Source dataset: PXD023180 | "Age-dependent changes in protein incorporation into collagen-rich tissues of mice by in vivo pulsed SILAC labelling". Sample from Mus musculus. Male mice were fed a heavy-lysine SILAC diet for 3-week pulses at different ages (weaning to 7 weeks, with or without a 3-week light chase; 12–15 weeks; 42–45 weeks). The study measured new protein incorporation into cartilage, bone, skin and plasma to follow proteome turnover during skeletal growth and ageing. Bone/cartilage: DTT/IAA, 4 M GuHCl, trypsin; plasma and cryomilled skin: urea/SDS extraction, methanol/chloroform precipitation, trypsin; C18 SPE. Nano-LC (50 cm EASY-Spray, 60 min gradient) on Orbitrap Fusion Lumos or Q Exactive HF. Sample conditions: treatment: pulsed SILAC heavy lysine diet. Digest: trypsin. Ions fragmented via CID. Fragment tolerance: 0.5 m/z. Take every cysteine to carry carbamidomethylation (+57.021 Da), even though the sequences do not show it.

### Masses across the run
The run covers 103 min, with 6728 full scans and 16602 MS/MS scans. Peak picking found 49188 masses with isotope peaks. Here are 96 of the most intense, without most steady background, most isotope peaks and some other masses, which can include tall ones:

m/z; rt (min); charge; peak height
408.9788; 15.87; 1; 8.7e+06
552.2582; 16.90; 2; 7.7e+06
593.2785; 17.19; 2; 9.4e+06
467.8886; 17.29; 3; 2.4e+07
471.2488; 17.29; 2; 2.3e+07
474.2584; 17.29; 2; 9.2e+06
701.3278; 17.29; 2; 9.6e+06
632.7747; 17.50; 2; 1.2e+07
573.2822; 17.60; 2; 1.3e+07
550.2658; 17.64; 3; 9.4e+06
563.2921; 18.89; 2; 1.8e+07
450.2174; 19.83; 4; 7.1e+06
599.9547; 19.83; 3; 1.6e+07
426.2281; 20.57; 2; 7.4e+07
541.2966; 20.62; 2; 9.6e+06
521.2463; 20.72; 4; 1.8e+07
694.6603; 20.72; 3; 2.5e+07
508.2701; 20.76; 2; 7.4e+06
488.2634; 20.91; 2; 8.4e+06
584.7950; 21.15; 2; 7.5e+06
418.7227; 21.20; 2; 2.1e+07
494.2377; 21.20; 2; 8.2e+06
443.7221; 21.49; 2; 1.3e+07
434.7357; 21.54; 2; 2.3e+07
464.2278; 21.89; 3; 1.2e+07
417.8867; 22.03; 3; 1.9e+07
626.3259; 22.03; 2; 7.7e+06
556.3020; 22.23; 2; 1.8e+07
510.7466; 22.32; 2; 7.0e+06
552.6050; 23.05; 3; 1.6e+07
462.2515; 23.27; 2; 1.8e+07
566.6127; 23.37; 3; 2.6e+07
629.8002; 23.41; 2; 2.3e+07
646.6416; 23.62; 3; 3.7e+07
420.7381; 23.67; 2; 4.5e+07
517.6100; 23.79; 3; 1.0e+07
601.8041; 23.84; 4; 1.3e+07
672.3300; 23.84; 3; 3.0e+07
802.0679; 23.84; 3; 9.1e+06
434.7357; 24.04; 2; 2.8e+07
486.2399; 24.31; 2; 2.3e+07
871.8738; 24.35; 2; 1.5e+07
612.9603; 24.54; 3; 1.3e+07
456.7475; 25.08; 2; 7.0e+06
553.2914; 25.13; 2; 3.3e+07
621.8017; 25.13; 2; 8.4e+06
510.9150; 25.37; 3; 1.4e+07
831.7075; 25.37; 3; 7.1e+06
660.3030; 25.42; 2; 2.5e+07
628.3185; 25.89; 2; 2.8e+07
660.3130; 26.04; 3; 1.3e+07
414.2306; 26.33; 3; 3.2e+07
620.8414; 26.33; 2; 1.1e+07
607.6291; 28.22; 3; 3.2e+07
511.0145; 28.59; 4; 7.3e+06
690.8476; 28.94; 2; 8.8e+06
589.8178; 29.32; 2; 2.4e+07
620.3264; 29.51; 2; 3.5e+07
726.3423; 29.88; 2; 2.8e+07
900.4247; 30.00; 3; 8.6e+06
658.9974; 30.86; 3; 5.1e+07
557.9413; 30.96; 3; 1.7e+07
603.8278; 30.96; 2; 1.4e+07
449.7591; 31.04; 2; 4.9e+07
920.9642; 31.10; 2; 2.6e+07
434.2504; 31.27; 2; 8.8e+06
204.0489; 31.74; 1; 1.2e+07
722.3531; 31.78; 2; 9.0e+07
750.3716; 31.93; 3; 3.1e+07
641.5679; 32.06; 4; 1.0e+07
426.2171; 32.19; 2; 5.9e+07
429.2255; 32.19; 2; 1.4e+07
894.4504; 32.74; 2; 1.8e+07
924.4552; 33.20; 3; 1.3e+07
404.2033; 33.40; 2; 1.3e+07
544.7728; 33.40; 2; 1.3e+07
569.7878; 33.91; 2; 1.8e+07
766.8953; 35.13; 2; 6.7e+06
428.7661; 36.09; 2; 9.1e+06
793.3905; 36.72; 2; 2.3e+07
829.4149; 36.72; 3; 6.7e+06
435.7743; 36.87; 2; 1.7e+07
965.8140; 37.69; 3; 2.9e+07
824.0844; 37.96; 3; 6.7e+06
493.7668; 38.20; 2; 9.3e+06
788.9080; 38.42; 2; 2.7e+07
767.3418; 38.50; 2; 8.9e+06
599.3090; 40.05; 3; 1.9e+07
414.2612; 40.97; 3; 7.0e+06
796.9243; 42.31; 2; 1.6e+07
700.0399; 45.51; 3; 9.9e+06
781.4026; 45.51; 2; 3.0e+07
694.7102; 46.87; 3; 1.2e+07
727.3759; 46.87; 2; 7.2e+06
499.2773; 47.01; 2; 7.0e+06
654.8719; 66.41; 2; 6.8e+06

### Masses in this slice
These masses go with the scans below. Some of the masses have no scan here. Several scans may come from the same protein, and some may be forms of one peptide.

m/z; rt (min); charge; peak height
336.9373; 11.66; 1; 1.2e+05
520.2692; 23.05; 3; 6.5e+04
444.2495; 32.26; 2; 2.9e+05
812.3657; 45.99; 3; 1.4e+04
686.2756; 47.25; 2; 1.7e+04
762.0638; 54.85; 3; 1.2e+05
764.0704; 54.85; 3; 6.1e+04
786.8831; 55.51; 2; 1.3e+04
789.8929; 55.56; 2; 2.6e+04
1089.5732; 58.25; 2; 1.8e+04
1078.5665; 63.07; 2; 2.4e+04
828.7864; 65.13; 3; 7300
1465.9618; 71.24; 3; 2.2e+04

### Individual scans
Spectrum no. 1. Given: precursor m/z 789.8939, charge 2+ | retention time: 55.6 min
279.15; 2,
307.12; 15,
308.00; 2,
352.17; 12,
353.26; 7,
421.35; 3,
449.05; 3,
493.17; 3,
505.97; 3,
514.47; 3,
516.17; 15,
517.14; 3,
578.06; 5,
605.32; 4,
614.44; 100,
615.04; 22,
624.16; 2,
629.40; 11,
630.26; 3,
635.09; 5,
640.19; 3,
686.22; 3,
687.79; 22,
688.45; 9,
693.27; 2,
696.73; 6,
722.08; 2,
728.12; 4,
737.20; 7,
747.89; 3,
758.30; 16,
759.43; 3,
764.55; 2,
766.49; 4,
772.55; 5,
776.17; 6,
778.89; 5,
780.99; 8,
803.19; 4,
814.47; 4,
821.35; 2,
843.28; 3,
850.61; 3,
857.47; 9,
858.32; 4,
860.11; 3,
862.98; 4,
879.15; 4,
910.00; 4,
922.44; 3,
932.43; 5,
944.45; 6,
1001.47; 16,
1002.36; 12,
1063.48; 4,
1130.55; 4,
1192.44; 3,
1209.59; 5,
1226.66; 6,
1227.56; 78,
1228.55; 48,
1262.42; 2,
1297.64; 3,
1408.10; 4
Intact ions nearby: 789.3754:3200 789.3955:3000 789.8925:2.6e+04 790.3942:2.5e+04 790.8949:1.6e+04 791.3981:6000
Marked peaks:
614.44  y11 2+
1227.56  y11
1228.55  y11 isotope
687.79  y12 2+
758.30  y6
1001.47  y9
516.17  y4
1002.36  y9 isotope
352.17  b3
629.40  y5
857.47  y7
780.99  precursor-H2O 2+
944.45  y8
1226.66  b11
635.09  b6
932.43  b9-H2O
578.06  b5
803.19  b8-H2O
1130.55  y10
1063.48  b10
858.32  y7 isotope
759.43  y6 isotope
630.26  y5 isotope
1297.64  b12
449.05  b4
517.14  y4 isotope
821.35  b8
Top hit: FGFPEGSVELYAEK(+6)
Match confidence: 99%

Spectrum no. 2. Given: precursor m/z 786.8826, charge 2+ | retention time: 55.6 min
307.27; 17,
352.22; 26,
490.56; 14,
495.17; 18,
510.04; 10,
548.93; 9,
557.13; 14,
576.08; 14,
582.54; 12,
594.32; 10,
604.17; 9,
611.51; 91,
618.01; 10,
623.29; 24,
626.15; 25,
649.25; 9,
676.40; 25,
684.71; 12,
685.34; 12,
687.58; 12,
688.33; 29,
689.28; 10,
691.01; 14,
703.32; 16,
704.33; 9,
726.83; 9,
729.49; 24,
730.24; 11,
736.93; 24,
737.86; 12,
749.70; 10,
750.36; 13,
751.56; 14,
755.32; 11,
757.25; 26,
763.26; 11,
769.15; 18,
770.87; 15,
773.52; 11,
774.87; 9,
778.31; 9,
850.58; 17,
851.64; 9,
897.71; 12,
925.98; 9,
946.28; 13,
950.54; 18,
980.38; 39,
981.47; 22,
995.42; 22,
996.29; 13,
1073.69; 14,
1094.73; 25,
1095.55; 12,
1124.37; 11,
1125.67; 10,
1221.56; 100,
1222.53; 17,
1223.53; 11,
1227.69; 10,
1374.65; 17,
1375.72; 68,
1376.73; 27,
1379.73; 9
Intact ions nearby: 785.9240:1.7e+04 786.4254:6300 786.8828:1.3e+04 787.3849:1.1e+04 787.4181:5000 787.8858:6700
Compared with scan 1, the neutral mass is about 6.02 Da lighter. Recurring here: scan 1's b3. Shifted by that mass: scan 1's y4 to 510.04, y5 to 623.29, y9 to 995.42, y10 to 1124.37, y11 to 1221.56.
Marked peaks:
1221.56  y11
611.51  y11 2+
352.22  b3
623.29  y5
995.42  y9
950.54  b9
1222.53  y11 isotope
996.29  y9 isotope
1124.37  y10
510.04  y4
Top hit: FGFPEGSVELYAEK
Match confidence: 99%

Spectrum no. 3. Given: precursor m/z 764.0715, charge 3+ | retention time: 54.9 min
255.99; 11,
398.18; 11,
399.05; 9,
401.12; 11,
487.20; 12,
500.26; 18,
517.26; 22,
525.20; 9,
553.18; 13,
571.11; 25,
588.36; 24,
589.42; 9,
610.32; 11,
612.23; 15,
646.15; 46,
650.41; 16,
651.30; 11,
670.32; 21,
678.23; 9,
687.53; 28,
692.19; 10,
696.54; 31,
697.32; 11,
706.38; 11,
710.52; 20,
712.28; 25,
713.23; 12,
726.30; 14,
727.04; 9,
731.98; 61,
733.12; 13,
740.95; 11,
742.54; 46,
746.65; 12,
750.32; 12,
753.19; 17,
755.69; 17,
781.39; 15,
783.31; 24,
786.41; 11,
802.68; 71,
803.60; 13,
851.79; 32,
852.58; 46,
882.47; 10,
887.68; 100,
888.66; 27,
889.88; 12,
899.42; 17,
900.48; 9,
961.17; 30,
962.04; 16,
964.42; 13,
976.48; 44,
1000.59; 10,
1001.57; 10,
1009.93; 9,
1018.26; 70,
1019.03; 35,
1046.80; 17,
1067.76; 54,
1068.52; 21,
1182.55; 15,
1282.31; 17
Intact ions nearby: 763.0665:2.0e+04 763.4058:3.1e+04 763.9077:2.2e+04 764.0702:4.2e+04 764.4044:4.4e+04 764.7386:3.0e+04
Marked peaks:
887.68  y18 2+
802.68  y16 2+
1018.26  y20 2+
1067.76  y21 2+
646.15  y13 2+
851.79  y17 2+
696.54  y14 2+
961.17  y19 2+
687.53  b7 or y14-H2O 2+
712.28  y21 3+
588.36  b6 or y12 2+
517.26  b5
670.32  b7-NH3
500.26  b5-NH3
753.19  y15 2+
755.69  b15 2+
899.42  b9
781.39  y8
746.65  b15-H2O 2+
786.41  b8
706.38  y7-H2O or y21-H2O 3+
882.47  y9
1000.59  b10
900.48  b9 isotope
Top hit: GVVNFAVVITDGHVTGSPCGGIK(+6)
Match confidence: 99%

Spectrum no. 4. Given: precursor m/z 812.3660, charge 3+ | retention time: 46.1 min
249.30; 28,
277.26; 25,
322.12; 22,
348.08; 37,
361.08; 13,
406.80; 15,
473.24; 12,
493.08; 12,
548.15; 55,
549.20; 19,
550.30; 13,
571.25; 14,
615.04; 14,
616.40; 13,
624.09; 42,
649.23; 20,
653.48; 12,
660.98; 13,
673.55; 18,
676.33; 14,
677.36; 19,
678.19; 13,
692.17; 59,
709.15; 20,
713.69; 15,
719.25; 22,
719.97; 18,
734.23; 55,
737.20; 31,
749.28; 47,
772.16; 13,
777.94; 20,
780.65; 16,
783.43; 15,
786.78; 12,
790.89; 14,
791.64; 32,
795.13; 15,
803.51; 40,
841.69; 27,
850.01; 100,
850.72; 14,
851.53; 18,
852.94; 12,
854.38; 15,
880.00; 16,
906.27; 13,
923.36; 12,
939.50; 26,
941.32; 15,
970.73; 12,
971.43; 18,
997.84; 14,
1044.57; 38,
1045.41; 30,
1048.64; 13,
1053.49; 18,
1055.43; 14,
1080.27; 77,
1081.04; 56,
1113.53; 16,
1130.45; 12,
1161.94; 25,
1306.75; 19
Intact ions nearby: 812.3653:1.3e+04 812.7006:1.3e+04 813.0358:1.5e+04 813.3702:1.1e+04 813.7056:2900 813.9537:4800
Marked peaks:
850.01  y15 2+
1080.27  y19 2+
692.17  y12 2+
548.15  y4
734.23  y6
749.28  y13 2+
624.09  b5
1044.57  y18 2+
348.08  b3
737.20  b6
1161.94  y20 2+
719.25  b6-H2O
322.12  y2
549.20  y4 isotope
677.36  y5
971.43  y17 2+
1053.49  b9
851.53  b15 2+
1113.53  y9
880.00  b16 2+
906.27  y16 2+
Top hit: IYAM(ox)EISDNPGDHELGEPEFR
Match confidence: 99%

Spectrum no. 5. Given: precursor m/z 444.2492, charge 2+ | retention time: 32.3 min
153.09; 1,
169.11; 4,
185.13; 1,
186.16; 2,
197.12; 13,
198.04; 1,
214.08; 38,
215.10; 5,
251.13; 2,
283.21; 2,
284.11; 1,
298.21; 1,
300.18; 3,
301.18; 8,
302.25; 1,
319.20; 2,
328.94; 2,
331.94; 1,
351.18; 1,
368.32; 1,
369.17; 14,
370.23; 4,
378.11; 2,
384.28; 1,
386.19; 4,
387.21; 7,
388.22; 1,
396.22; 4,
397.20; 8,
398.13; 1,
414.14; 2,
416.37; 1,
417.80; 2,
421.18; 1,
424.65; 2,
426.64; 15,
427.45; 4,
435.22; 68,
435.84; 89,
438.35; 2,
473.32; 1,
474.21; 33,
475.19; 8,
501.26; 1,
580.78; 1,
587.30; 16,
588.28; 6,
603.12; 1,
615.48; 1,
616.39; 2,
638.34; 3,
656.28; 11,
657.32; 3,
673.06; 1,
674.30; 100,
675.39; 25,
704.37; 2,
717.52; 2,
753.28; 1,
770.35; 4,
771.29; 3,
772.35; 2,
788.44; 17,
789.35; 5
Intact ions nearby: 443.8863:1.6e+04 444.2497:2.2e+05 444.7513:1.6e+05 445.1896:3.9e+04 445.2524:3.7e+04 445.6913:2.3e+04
Marked peaks:
674.30  y6
435.22  precursor-H2O 2+
214.08  b2
474.21  y4
675.39  y6 isotope
788.44  y7
587.30  y5
369.17  y3-H2O
197.12  b2-NH3
656.28  y6-H2O
301.18  b3
475.19  y4 isotope
397.20  b4-NH3
387.21  y3
588.28  b6
789.35  y7 isotope
396.22  b4-H2O
770.35  y7-H2O
300.18  y2
414.14  b4
388.22  y3 isotope
398.13  b4-NH3 isotope
Top hit: VNSLSSFK(+6)
Match confidence: 99%

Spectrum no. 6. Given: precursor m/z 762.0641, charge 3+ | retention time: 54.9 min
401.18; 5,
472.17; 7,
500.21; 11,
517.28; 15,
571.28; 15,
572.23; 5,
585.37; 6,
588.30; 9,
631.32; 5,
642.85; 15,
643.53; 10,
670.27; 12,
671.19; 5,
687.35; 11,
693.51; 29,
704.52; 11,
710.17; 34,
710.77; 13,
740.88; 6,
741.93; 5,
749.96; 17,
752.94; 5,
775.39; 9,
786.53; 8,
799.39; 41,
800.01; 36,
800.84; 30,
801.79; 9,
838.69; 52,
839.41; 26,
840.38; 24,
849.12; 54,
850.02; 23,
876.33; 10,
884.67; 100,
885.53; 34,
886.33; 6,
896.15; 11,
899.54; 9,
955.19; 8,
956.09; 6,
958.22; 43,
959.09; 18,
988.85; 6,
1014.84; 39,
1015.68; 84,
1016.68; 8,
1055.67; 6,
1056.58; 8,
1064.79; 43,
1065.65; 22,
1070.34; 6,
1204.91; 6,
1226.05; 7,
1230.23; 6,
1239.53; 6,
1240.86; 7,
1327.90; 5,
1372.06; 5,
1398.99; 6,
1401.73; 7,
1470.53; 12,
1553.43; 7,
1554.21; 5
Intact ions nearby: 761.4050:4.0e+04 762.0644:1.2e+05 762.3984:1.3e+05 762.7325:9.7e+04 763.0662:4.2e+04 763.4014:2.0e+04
Against scan 3, this peptide measures about 6.02 Da lighter. The peaks in common include that scan's b5, b8 and b9. Moved by the same mass, divided by the ion's charge: that scan's y8 to 775.39, y9 to 876.33, y13 2+ to 642.85, y14 2+ to 693.51, y15 2+ to 749.96.
Marked peaks:
884.67  y18 2+
849.12  y17 2+
1064.79  y21 2+
958.22  y19 2+
799.39  y16 2+
1014.84  y20 2+
710.17  y21 3+
693.51  y14 2+
749.96  y15 2+
571.28  b6-NH3
642.85  y13 2+
517.28  b5
670.27  b7-NH3
500.21  b5-NH3 or y15 3+
687.35  b7
876.33  y9
588.30  b6
775.39  y8
899.54  b9
786.53  b8
740.88  y15-H2O 2+
585.37  y12 2+
1055.67  y21-H2O 2+
631.32  y6
572.23  b6-NH3 isotope
671.19  b7-NH3 isotope
Top hit: GVVNFAVVITDGHVTGSPCGGIK
Match confidence: 99%

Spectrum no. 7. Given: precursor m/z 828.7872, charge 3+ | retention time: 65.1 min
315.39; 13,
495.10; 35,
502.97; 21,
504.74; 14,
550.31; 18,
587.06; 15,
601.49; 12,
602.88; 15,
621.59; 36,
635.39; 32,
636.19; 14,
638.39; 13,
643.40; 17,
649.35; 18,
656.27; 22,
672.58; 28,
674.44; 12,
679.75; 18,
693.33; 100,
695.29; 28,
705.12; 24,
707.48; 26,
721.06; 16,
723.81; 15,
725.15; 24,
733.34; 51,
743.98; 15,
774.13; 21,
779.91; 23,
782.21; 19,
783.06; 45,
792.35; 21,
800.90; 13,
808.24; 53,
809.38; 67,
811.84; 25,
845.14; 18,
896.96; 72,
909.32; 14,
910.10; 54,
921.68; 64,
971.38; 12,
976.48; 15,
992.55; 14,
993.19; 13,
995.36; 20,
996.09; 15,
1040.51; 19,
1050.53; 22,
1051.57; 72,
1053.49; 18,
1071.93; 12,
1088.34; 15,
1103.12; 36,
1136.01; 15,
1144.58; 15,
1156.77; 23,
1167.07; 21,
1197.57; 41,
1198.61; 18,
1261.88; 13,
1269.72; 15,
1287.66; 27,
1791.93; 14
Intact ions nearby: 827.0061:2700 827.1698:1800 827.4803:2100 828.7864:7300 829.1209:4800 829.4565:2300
Marked peaks:
693.33  y6
1051.57  y19 2+
896.96  b17 2+ or y16-H2O 2+
808.24  y7
1197.57  y10
495.10  y4
635.39  b13-H2O 2+
1287.66  b13
1050.53  y9
656.27  y11 2+ or b7-H2O
1167.07  b22 2+
995.36  b19 2+
1198.61  y10 isotope
1791.93  b17
674.44  b7
Top hit: LVAVPHGNDIASLFELDPTTLQK(+6)
Match confidence: 90%

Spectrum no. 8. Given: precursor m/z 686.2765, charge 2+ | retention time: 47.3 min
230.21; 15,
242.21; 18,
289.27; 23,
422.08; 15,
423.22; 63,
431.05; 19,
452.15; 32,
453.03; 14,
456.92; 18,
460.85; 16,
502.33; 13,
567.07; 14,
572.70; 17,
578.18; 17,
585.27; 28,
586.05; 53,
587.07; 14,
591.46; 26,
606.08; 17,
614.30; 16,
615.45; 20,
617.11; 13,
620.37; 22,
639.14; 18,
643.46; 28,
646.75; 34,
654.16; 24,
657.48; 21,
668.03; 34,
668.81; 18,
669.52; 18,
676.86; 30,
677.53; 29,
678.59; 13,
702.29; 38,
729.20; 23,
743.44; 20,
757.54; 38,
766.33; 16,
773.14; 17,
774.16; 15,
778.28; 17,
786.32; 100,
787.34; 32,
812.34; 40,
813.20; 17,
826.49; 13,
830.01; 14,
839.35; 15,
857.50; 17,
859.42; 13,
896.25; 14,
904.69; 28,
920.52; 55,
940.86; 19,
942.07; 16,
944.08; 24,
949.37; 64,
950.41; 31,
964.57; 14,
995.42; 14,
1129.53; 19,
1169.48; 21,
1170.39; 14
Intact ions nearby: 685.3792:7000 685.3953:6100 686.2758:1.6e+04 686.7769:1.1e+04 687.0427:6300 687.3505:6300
Marked peaks:
786.32  y7
949.37  y8
423.22  b3
920.52  b7
586.05  b4
452.15  y4
787.34  y7 isotope
950.41  y8 isotope
677.53  precursor-H2O 2+
585.27  y10 2+
729.20  y6
289.27  y3
1169.48  y10
615.45  y5
587.07  b4 isotope
1170.39  y10 isotope
Top hit: (ac)-CGYYGNYYGGR
Match confidence: 99%

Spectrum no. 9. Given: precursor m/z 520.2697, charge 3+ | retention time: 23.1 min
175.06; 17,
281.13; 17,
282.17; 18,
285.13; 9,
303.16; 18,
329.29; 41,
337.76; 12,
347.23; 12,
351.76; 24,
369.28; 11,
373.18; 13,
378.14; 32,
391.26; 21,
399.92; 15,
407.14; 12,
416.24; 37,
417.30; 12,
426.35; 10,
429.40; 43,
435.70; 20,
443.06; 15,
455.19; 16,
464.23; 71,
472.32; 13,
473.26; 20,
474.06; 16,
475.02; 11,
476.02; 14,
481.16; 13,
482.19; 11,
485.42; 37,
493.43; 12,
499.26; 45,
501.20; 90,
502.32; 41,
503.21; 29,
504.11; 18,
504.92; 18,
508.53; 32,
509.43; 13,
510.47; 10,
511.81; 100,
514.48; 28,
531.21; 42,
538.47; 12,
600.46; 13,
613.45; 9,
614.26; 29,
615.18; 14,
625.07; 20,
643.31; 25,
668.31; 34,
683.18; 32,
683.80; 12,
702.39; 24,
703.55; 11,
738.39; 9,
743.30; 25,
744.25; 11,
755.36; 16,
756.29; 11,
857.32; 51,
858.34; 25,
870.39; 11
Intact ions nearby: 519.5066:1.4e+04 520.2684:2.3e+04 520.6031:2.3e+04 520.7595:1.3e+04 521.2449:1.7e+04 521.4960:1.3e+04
Marked peaks:
857.32  y7
429.40  y7 2+
485.42  y4
668.31  b12 2+
614.26  y5
514.48  precursor-H2O 3+
858.34  y7 isotope
743.30  y6
351.76  b7 2+
702.39  b7
615.18  y5 isotope
347.23  b3
703.55  b7 isotope
744.25  y6 isotope
Top hit: K(+6)VLGNPSNEEM(ox)NAK(+6)
Match confidence: 99%

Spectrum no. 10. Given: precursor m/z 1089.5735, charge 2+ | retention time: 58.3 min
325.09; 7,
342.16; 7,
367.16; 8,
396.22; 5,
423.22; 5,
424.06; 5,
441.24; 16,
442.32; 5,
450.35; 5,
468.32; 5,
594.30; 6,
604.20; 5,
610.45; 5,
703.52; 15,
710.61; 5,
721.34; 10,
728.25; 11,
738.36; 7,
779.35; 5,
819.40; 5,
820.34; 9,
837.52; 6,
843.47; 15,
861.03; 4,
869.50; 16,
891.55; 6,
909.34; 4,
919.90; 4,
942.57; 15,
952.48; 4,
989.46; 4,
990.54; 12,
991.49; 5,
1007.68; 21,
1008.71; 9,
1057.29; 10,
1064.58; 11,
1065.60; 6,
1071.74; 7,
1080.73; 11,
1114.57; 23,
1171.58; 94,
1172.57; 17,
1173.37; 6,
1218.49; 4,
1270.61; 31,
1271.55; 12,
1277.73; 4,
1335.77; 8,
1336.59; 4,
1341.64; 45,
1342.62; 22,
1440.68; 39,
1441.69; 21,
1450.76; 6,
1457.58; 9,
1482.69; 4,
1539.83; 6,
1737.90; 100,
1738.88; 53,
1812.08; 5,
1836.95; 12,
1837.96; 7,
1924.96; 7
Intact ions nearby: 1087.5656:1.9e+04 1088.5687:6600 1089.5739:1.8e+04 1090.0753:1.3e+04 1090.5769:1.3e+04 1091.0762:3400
Marked peaks:
1737.90  y17
1171.58  y11
1738.88  y17 isotope
1341.64  y13
1440.68  y14
1270.61  y12
1114.57  y10
1342.62  y13 isotope
1007.68  b10
1441.69  y14 isotope
1172.57  y11 isotope
441.24  b4
869.50  y17 2+
942.57  y8
843.47  y7
990.54  b10-NH3
1836.95  y18
1271.55  y12 isotope
1064.58  b11
728.25  y6
1080.73  precursor-H2O 2+
721.34  b7-NH3
1008.71  b10 isotope
820.34  b8-NH3
1335.77  b14
367.16  y3
342.16  b3
1837.96  y18 isotope
325.09  b3-NH3
1924.96  b19
738.36  b7
837.52  b8
1539.83  y15
1065.60  b11 isotope
891.55  b9-NH3
1450.76  b15
424.06  b4-NH3
819.40  b8-H2O
423.22  b4-H2O
442.32  b4 isotope
991.49  b10-NH3 isotope
1336.59  b14 isotope
989.46  b10-H2O
Top hit: QNVVPTVVAVGGDVDM(ox)DVLTK(+6)
Match confidence: 99%

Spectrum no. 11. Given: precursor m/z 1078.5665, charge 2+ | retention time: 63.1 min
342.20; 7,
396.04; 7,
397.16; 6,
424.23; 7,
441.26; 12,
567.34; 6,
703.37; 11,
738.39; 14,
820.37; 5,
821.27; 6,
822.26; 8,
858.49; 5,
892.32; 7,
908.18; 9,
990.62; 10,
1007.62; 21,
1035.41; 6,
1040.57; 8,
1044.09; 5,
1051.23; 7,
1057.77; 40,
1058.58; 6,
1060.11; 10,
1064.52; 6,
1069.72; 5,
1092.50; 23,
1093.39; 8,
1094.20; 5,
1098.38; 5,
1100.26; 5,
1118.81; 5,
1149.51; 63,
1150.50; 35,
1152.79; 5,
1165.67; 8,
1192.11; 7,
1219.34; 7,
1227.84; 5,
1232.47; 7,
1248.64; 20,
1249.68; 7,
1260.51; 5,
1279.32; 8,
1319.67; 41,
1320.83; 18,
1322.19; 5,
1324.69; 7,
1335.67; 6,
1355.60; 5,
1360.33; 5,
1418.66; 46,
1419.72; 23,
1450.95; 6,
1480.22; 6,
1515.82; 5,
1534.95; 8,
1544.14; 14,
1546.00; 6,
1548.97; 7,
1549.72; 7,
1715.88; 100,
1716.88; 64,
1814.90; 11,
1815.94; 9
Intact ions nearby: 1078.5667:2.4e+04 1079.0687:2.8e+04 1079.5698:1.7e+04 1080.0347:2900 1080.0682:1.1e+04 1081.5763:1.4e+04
Relative to scan 10, the neutral mass is about 22.01 Da lighter. The peaks in common include scan 10's b3, b4, b7, b10, b11 and b14. Shifted by that mass: scan 10's y7 to 821.27, y10 to 1092.50, y11 to 1149.51, y12 to 1248.64, y13 to 1319.67.
Marked peaks:
1715.88  y17
1716.88  y17 isotope
1149.51  y11
1418.66  y14
1319.67  y13
1150.50  y11 isotope
1092.50  y10
1419.72  y14 isotope
1007.62  b10
1248.64  y12
1320.83  y13 isotope
738.39  b7
441.26  b4
1814.90  y18
990.62  b10-NH3
1815.94  y18 isotope
908.18  y18 2+
1093.39  y10 isotope
1249.68  y12 isotope
342.20  b3
424.23  b4-NH3
1035.41  y9
821.27  y7
1064.52  b11
1335.67  b14
1069.72  precursor-H2O 2+
858.49  y17 2+
820.37  b8-NH3
Top hit: QNVVPTVVAVGGDVDMDVLTK
Match confidence: 98%

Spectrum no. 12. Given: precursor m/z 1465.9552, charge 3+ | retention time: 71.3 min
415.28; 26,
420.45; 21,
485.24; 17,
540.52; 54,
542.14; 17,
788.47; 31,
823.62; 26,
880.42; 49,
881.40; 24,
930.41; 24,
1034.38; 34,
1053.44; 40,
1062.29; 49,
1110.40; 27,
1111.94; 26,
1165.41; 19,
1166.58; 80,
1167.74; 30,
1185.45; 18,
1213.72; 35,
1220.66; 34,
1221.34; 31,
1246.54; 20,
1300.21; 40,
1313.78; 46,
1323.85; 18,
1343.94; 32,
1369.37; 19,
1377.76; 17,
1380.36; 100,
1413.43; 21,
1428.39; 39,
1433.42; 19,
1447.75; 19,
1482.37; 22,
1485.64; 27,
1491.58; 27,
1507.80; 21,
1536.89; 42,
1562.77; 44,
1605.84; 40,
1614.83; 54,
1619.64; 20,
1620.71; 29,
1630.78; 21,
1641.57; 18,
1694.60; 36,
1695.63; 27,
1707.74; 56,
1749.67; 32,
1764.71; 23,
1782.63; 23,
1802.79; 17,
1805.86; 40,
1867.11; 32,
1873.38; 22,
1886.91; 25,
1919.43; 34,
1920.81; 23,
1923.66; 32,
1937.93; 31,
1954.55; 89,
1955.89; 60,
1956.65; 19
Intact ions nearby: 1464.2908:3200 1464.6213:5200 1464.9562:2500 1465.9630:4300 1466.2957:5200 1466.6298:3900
Marked peaks:
1954.55  y33 2+
1428.39  y36 3+
1919.43  y32 2+
930.41  b9
1482.37  b26 2+
1246.54  y10
1641.57  b15-NH3
542.14  b5-NH3
Top hit: LN(deam)MQAGANEDDYYDGAWCAEDESQTQWIEVDTRRTTR
Match confidence: 45%
Close rivals: LNMQ(deam)AGANEDDYYDGAWCAEDESQTQWIEVDTRRTTR (5%)

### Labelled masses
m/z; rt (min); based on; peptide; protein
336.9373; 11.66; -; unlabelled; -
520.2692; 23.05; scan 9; K(+6)VLGNPSNEEM(ox)NAK(+6); Myl1
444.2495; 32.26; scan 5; VNSLSSFK(+6); Col6a2
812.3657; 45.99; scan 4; IYAM(ox)EISDNPGDHELGEPEFR; Aebp1
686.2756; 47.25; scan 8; (ac)-CGYYGNYYGGR; Krtap6-5 (or a close relative)
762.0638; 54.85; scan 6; GVVNFAVVITDGHVTGSPCGGIK; Col6a2
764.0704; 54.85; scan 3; GVVNFAVVITDGHVTGSPCGGIK(+6); Col6a2
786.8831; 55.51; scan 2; FGFPEGSVELYAEK; Rps3
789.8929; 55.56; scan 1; FGFPEGSVELYAEK(+6); Rps3
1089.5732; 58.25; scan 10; QNVVPTVVAVGGDVDM(ox)DVLTK(+6); Col6a2
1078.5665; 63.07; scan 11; QNVVPTVVAVGGDVDMDVLTK; Col6a2
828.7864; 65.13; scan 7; LVAVPHGNDIASLFELDPTTLQK(+6); Itpr3
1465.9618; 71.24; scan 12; LN(deam)MQAGANEDDYYDGAWCAEDESQTQWIEVDTRRTTR (only a guess); Aebp1, if the peptide is right

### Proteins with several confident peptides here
- Scans 3, 5, 6, 10 and 11: 3 peptides of Collagen alpha-2(VI) chain (Col6a2, Q02788). These scans cover residues 167-189, 696-703 and 982-1002 of its 1034 residues.